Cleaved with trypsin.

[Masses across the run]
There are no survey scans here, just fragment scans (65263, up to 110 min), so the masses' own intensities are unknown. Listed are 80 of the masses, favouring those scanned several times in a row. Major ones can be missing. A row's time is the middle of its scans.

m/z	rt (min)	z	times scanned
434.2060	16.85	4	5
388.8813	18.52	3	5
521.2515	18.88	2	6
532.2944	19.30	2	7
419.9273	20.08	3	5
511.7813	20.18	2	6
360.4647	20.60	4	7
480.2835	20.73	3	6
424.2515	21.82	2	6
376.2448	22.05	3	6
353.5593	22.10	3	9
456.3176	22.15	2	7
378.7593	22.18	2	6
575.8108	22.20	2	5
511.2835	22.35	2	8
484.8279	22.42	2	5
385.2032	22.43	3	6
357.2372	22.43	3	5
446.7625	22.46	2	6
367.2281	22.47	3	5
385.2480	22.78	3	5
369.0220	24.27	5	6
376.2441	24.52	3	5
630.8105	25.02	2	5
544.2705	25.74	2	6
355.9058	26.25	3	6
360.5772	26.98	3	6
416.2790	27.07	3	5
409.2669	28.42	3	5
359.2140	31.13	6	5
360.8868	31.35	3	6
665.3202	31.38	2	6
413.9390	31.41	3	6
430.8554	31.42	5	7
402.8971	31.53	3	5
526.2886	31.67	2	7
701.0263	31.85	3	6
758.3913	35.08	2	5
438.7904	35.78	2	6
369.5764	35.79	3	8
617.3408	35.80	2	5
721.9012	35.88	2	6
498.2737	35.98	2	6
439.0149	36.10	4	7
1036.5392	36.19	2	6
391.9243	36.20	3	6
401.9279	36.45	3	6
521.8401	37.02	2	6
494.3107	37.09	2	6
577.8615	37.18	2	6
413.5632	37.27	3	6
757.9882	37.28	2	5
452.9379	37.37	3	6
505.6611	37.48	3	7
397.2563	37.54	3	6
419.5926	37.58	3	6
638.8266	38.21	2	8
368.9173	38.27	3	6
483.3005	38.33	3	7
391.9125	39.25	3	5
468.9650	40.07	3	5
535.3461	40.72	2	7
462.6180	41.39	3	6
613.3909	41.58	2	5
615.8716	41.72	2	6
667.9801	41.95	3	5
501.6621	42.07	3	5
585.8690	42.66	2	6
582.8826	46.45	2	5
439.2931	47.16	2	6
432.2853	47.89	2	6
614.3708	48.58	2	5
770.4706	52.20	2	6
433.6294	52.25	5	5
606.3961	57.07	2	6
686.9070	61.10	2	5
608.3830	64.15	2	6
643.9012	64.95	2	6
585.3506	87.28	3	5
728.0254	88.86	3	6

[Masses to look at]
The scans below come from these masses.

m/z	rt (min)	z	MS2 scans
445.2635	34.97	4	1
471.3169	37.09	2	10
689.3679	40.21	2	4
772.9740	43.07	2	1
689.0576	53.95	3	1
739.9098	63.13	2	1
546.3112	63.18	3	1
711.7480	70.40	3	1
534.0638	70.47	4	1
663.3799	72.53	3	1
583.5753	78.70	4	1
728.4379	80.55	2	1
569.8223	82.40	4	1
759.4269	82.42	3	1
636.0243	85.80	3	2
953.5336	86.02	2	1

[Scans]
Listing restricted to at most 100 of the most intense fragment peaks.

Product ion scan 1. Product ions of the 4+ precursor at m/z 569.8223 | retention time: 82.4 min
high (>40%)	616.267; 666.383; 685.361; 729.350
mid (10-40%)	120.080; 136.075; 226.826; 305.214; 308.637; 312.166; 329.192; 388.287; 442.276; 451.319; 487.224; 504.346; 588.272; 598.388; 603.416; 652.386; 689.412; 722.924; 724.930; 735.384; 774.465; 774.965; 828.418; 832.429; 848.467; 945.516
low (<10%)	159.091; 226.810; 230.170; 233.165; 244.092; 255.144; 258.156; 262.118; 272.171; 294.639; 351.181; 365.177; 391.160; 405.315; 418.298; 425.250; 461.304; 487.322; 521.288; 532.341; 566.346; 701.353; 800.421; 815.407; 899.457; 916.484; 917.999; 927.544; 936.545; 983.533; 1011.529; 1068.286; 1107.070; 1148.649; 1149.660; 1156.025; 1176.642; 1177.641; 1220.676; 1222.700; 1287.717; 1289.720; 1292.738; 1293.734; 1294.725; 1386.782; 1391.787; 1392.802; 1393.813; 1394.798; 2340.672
Candidates, best first:
1. TRDNEIVAK[+304.2071]LFNELGPR (0.99)
Fragment ions: b5 at 616.267, b9^2 at 666.383, b6 at 729.350, y6 at 685.361, y7 at 832.429, a5 at 588.272, y4 at 442.276, whole tag at 305.214, immonium F at 120.080, y10^2 at 724.930, b10^2 at 722.924, y3 at 329.192, y11^2 isotope at 774.965, y8 at 945.516, internal-AK[+304.2071] at 504.346, y11^2 at 774.465, b7 at 828.418, internal-VAK[+304.2071] at 603.416, y9^2 at 689.412, b4 at 487.224, y3-NH3 at 312.166, b5^2 at 308.637, y2-NH3 at 255.144, a6 at 701.353, b6^2 at 365.177, internal-NE at 244.092, a7 at 800.421, b8 at 899.457, internal-FN at 262.118, y2 at 272.171, internal-FNE at 391.160, y4-NH3 at 425.250, y7-NH3 at 815.407, b2 at 258.156, b13^2 at 917.999

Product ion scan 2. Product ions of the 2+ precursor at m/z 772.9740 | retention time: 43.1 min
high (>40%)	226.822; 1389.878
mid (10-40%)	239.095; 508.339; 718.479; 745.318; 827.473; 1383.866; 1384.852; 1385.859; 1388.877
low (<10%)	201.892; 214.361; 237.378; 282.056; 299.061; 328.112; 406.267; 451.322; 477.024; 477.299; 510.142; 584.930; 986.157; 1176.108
Candidates, best first:
1. [+304.2071]-TAVNHPLGK[+304.2071] (0.99)
Fragment ions: y4 at 718.479, b5 at 827.473, y2 at 508.339, y1 at 451.322, b1 at 406.267, b2 at 477.299

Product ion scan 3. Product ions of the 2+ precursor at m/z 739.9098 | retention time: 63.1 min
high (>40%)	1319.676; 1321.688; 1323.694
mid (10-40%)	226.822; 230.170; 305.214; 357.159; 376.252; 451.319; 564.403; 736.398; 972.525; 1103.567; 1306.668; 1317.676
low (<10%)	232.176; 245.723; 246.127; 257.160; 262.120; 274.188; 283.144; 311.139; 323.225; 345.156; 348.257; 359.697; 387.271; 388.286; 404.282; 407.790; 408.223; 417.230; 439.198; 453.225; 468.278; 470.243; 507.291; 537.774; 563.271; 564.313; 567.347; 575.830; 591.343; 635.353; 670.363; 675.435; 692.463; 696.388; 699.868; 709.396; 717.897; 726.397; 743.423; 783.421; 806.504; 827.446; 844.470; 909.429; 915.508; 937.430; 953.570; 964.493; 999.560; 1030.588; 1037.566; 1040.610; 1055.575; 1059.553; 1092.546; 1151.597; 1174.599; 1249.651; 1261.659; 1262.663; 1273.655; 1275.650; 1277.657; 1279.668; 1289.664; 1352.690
Candidates, best first:
1. [+304.2071]-AMGATPMQIVR (0.99)
Fragment ions: b5 at 736.398, y10 at 1103.567, b1 at 376.252, whole tag at 305.214, y9 at 972.525, y6 at 743.423, b4 at 635.353, b7 at 964.493, y6-NH3 at 726.397, b3 at 564.313, b8 at 1092.546, b2 at 507.291, a1 at 348.257, y7 at 844.470, y2-NH3 at 257.160, y8 at 915.508, y7-NH3 at 827.446, y3 at 387.271, y2 at 274.188

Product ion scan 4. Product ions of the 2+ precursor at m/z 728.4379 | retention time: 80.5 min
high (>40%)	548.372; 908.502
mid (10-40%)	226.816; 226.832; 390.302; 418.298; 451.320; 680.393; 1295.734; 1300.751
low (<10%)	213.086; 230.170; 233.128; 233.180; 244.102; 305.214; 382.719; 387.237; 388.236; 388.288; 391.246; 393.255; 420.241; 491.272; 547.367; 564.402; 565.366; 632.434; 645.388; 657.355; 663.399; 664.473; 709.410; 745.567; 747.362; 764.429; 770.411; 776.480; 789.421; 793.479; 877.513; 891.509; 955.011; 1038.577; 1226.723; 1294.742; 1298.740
Candidates, best first:
1. [+304.2071]-IFDLDPK[+304.2071] (0.99)
Fragment ions: y2 at 548.372, b5 at 908.502, b1 at 418.298, b3 at 680.393, y1 at 451.320, a1 at 390.302, whole tag at 305.214, b4 at 793.479, b2 at 565.366, y5 at 891.509, y3 at 663.399, y6 at 1038.577, y4 at 776.480, internal-DP at 213.086, y3-H2O at 645.388

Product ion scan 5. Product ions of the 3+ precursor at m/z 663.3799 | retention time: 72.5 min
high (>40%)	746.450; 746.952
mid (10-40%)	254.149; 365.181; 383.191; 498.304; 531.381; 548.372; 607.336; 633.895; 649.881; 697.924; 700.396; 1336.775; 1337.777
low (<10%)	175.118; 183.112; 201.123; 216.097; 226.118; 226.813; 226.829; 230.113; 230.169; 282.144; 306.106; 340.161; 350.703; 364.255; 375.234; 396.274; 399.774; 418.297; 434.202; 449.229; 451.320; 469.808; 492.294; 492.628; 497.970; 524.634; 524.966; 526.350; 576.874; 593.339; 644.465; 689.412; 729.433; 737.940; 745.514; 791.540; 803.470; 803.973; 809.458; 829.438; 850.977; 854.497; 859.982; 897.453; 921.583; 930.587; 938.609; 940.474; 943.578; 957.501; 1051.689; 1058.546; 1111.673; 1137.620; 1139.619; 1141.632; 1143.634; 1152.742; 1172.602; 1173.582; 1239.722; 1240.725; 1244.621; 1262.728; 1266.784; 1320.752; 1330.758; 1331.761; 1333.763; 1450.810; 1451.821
Candidates, best first:
1. [+304.2071]-ILITAGGTQEPIDTVR (0.90)
Fragment ions: y6 at 700.396, b2 at 531.381, b3 at 644.465, b1 at 418.297, y1 at 175.118, b4 at 745.514, y7 at 829.438, y3 at 375.234, y6^2 at 350.703, b7 at 930.587, y8 at 957.501, y8-NH3 at 940.474, y9 at 1058.546

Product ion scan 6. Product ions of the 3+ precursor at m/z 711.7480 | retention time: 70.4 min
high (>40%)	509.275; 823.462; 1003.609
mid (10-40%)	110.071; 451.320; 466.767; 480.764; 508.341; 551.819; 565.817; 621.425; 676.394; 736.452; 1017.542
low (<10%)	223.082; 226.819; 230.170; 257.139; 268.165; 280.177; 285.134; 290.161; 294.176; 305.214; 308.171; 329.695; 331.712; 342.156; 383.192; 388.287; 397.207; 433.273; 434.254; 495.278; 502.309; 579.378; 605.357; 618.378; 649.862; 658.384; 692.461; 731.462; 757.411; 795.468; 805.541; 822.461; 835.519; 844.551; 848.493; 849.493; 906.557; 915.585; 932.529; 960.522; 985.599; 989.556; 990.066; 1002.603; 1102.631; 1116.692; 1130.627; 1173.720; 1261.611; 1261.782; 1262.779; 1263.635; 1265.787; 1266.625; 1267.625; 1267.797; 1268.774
Candidates, best first:
1. [+304.2071]-QATAFHGIPAVDLGK[+304.2071] (0.99)
Fragment ions: b7^2 at 509.275, b5 at 823.462, y7 at 1003.609, b6^2 at 480.764, y2 at 508.341, b4 at 676.394, immonium H at 110.071, y4 at 736.452, y3 at 621.425, b8^2 at 565.817, y1 at 451.320, b7 at 1017.542, internal-PAVD at 383.192, y5 at 835.519, b3 at 605.357, a5 at 795.468, y6 at 906.557, b8 at 1130.627, y7^2 at 502.309, b6 at 960.522, a8 at 1102.631, b1 at 433.273, whole tag at 305.214, b10^2 at 649.862, internal-GIP at 268.165, internal-FHG at 342.156, b4-H2O at 658.384, y9 at 1173.720, internal-HGI at 308.171, a6 at 932.529, y7-H2O at 985.599, y8 at 1116.692, internal-FH at 285.134, internal-FH-CO at 257.139
Looks chimeric with: [+304.2071]-EALILAGK[+304.2071] [z=2] - y3 at 579.378, b3 at 618.378, y4 at 692.461, b4 at 731.462, y5 at 805.541, b5 at 844.551, b6 at 915.585

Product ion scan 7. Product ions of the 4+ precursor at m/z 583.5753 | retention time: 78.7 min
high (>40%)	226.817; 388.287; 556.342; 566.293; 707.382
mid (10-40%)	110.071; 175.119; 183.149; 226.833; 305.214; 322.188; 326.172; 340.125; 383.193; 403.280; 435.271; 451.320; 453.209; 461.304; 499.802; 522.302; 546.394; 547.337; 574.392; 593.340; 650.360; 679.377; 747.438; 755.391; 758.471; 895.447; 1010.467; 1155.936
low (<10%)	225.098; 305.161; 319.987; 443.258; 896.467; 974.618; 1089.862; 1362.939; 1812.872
Candidates, best first:
1. HSDIILK[+304.2071]PLDGMGGASIFR (0.99)
Fragment ions: b7^2 at 556.342, y7 at 707.382, b5 at 566.293, whole tag at 305.214, b4 at 453.209, internal-PLD at 326.172, y4 at 522.302, b3 at 340.125, y9 at 895.447, immonium H at 110.071, y6 at 650.360, b7-H2O^2 at 547.337, b6 at 679.377, y5 at 593.340, y10 at 1010.467, y1 at 175.119, b11^2 at 747.438, internal-PLDG at 383.193, internal-LK[+304.2071] at 546.394, y3 at 435.271, y2 at 322.188, internal-K[+304.2071]PLD at 758.471, y2-NH3 at 305.161, b2 at 225.098

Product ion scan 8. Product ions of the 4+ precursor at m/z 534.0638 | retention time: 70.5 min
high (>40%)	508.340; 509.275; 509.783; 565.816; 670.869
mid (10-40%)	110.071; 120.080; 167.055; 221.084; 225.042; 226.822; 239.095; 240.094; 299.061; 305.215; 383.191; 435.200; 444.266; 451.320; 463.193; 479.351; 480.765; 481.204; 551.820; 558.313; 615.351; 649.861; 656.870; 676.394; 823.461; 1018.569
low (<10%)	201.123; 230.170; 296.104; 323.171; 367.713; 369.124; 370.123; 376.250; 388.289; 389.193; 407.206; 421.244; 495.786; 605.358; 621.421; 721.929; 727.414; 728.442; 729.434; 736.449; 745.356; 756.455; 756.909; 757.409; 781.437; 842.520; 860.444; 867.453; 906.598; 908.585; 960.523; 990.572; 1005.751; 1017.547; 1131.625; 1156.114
The same neutral mass as scan 6, in a different charge state and at about the same time. Recurring here: scan 6's b7, b7^2, b8^2, b10^2, y1, y2, y3 and y4.
Candidates, best first:
1. [+304.2071]-QATAFHGIPAVDLGK[+304.2071] (0.95)
Fragment ions: b7^2 at 509.275, y2 at 508.340, b8^2 at 565.816, immonium F at 120.080, y1 at 451.320, b5 at 823.461, b6^2 at 480.765, internal-PAVD at 383.191, b4 at 676.394, b10^2 at 649.861, immonium H at 110.071, whole tag at 305.215, b12^2 isotope at 757.409, b12^2 at 756.909, y3 at 621.421, b3 at 605.358, b7 at 1017.547, b6 at 960.523, y4 at 736.449

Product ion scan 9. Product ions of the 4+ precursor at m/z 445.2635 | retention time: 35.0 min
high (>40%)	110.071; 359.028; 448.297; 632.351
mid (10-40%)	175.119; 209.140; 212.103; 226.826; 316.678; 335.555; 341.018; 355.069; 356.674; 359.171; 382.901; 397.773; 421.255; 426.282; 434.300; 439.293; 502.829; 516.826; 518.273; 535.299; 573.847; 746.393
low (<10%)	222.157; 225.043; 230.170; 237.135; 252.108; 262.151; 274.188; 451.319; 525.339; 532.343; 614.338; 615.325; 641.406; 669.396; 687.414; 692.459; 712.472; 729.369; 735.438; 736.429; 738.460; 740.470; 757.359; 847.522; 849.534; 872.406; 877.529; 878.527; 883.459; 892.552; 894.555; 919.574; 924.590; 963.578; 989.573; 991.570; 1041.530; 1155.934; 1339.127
Candidates, best first:
1. [+304.2071]-K[+304.2071]GTHNPNFVR (0.99)
Fragment ions: b3^2 at 448.297, y5 at 632.351, immonium H at 110.071, y4 at 535.299, b4^2 at 516.826, b5^3 at 382.901, y1 at 175.119, y3 at 421.255, b2^2 at 397.773, y5^2 at 316.678, internal-PNF at 359.171, y6 at 746.393, b5^2 at 573.847, y4-NH3 at 518.273, b3-H2O^2 at 439.293, internal-NP at 212.103, y5-NH3 at 615.325, y2 at 274.188, y6-NH3 at 729.369, internal-HN at 252.108, y9 at 1041.530, y7 at 883.459

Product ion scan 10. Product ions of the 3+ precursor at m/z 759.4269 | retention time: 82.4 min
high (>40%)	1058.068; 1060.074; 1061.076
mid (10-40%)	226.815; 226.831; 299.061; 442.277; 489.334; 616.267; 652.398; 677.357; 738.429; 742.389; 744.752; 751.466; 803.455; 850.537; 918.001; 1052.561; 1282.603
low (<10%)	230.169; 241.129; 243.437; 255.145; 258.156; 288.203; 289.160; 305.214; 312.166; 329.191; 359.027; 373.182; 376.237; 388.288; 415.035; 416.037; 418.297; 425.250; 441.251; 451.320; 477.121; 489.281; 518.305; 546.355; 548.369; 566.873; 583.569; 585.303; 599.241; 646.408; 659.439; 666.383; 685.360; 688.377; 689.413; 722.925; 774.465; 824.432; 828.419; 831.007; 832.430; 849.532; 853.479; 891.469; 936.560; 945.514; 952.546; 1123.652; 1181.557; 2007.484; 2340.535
The same neutral mass as scan 1, in a different charge state and at about the same time. Shared peaks include that scan's b13^2, y3, y4, y6, y7, y8, y9^2 and y11^2.
Candidates, best first:
1. TRDNEIVAK[+304.2071]LFNELGPR (0.99)
Fragment ions: y4 at 442.277, b13^2 at 918.001, b5 at 616.267, y12^2 at 831.007, b10^2 at 722.925, y11^2 at 774.465, y8 at 945.514, b9^2 at 666.383, y3-NH3 at 312.166, y9^2 at 689.413, b7 at 828.419, b3 at 373.182, y7 at 832.430, y3 at 329.191, y2-NH3 at 255.145, y14^2 at 952.546, y6 at 685.360, whole tag at 305.214, b5-NH3 at 599.241, b2-NH3 at 241.129, b12^2 at 853.479, b2 at 258.156, y4-NH3 at 425.250

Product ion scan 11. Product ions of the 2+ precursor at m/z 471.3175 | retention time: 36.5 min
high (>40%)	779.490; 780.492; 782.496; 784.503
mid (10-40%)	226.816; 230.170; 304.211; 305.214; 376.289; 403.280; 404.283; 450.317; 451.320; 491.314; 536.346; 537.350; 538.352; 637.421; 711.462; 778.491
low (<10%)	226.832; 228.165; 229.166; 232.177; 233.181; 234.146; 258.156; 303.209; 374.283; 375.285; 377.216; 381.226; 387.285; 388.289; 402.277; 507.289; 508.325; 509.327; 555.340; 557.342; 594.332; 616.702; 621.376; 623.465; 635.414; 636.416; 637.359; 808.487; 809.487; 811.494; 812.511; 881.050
Candidates, best first: unassigned

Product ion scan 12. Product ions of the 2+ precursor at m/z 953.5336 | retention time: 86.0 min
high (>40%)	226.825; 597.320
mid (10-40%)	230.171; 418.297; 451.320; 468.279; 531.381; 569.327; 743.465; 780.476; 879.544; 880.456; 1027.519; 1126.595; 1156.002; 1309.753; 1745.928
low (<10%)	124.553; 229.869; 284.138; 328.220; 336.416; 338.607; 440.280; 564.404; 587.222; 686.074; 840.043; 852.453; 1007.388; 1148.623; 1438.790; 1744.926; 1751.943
Candidates, best first:
1. [+304.2071]-YEPWFVSQ[+0.9840]IK[+304.2071] (0.95)
Fragment ions: b2 at 597.320, y4 at 780.476, y1 at 451.320, y5 at 879.544, b1 at 468.279, y8 at 1309.753, b4 at 880.456, b6 at 1126.595, b5 at 1027.519, a2 at 569.327, y9 at 1438.790, y5^2 at 440.280, y2 at 564.404, a4 at 852.453, internal-PW at 284.138

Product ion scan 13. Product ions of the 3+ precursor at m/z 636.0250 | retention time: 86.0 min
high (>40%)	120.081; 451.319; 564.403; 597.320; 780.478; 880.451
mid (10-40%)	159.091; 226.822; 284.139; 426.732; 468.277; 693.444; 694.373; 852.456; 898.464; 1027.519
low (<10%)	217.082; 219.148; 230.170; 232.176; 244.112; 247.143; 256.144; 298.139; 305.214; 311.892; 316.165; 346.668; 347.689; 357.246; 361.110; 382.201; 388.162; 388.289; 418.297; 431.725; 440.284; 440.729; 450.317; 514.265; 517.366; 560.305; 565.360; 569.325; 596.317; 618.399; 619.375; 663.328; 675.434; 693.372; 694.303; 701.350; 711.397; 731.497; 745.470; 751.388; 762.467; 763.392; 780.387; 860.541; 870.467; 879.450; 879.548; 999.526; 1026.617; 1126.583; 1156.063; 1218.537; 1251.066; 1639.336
Same neutral mass as scan 12, in a different charge state and at about the same time. Recurring here: scan 12's b2, b4, b5, b6, y1, y2, y4 and y5.
Candidates, best first:
1. [+304.2071]-YEPWFVSQ[+0.9840]IK[+304.2071] (0.99)
Fragment ions: y1 at 451.319, b2 at 597.320, b4 at 880.451, y2 at 564.403, immonium F at 120.081, y4 at 780.478, b3 at 694.373, a4 at 852.456, b5 at 1027.519, b1 at 468.277, internal-PW at 284.139, immonium W at 159.091, y3 at 693.444, a5 at 999.526, y5 at 879.548, whole tag at 305.214, a2 at 569.325, internal-SQ[+0.9840] at 217.082, internal-PW-CO at 256.144, y3-H2O at 675.434, internal-FV-CO at 219.148, internal-FV at 247.143, y4-H2O at 762.467, y6 at 1026.617, b6 at 1126.583

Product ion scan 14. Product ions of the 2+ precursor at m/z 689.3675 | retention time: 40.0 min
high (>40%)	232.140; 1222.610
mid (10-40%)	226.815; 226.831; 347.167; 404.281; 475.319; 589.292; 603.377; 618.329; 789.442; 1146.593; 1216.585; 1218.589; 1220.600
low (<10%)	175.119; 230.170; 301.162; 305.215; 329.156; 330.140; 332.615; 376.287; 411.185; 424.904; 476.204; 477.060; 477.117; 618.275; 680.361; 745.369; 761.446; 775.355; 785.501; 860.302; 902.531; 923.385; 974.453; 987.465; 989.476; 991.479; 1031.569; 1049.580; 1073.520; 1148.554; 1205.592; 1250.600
Candidates, best first:
1. [+304.2071]-VAQGELEN[+0.9840]GR (0.99)
Fragment ions: y2 at 232.140, y3 at 347.167, b8 at 1146.593, b1 at 404.281, b5 at 789.442, b3 at 603.377, y5 at 589.292, b2 at 475.319, b7 at 1031.569, a1 at 376.287, y9 at 974.453, whole tag at 305.215, precursor-H2O^2 at 680.361, y3-NH3 at 330.140, y1 at 175.119, b6 at 902.531, y7 at 775.355, y3-H2O at 329.156, y4 at 476.204, a5 at 761.446

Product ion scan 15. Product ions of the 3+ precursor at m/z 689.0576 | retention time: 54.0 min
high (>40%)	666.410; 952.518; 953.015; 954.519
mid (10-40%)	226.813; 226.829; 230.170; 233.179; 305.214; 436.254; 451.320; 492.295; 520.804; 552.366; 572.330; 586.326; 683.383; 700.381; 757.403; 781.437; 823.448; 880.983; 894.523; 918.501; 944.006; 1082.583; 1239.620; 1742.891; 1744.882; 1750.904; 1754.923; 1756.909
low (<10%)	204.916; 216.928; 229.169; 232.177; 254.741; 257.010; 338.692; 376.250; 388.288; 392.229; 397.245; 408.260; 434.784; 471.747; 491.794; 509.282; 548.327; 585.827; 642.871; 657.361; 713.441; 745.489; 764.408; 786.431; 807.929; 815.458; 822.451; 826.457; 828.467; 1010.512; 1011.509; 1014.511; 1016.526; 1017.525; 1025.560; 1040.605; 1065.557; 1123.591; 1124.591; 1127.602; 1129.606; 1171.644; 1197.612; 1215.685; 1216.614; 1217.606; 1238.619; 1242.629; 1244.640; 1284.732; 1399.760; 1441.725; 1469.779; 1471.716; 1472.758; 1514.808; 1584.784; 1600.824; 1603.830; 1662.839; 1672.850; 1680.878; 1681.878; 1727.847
Candidates, best first:
1. [+304.2071]-MK[+304.2071]DGMIDNTK[+304.2071] (0.99)
Fragment ions: y3 at 666.410, b3^2 at 492.295, b7^2 at 700.381, y1 at 451.320, y7 at 1082.583, y4 at 781.437, b5^2 at 586.326, b4^2 at 520.804, precursor-NH3^3 at 683.383, whole tag at 305.214, y2 at 552.366, y5 at 894.523, b1 at 436.254, b8^2 at 757.403, b6^2 at 642.871, y8 at 1197.612, b7 at 1399.760, b5 at 1171.644, y9^2 at 815.458, a1 at 408.260, y6 at 1025.560, b2^2 at 434.784, b9^2 at 807.929, b6 at 1284.732, y7-NH3 at 1065.557, b4 at 1040.605, y4-NH3 at 764.408

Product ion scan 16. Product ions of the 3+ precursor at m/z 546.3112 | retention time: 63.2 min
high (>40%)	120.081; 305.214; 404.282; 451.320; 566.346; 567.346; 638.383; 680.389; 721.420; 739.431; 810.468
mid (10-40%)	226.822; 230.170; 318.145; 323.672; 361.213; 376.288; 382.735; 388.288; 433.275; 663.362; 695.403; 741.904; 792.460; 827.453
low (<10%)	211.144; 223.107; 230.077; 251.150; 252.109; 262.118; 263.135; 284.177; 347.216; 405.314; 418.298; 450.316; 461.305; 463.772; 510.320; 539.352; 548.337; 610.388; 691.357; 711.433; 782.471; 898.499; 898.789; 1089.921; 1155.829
Candidates, best first:
1. [+304.2071]-VYATAFNDK[+304.2071] (0.99)
Fragment ions: immonium F at 120.081, b1 at 404.282, b2 at 567.346, y1 at 451.320, y2 at 566.346, b4-H2O at 721.420, b3 at 638.383, b4 at 739.431, y3 at 680.389, b5 at 810.468, whole tag at 305.214, y3-NH3 at 663.362, a1 at 376.288, b5-H2O at 792.460, y4 at 827.453, internal-FN at 262.118, a5 at 782.471, a4 at 711.433, a3 at 610.388, y2-H2O at 548.337, a2 at 539.352, internal-ND at 230.077, y5 at 898.499

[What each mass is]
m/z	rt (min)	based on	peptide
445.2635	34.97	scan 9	[+304.2071]-K[+304.2071]GTHNPNFVR
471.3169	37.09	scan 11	unknown
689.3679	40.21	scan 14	[+304.2071]-VAQGELEN[+0.9840]GR
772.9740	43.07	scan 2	[+304.2071]-TAVNHPLGK[+304.2071]
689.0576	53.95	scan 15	[+304.2071]-MK[+304.2071]DGMIDNTK[+304.2071]
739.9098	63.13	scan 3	[+304.2071]-AMGATPMQIVR
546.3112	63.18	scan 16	[+304.2071]-VYATAFNDK[+304.2071]
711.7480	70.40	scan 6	[+304.2071]-QATAFHGIPAVDLGK[+304.2071]
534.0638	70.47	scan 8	[+304.2071]-QATAFHGIPAVDLGK[+304.2071]
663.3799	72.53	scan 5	[+304.2071]-ILITAGGTQEPIDTVR
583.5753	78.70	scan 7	HSDIILK[+304.2071]PLDGMGGASIFR
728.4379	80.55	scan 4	[+304.2071]-IFDLDPK[+304.2071]
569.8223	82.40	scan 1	TRDNEIVAK[+304.2071]LFNELGPR
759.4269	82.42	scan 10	TRDNEIVAK[+304.2071]LFNELGPR
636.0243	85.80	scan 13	[+304.2071]-YEPWFVSQ[+0.9840]IK[+304.2071]
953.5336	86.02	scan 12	[+304.2071]-YEPWFVSQ[+0.9840]IK[+304.2071]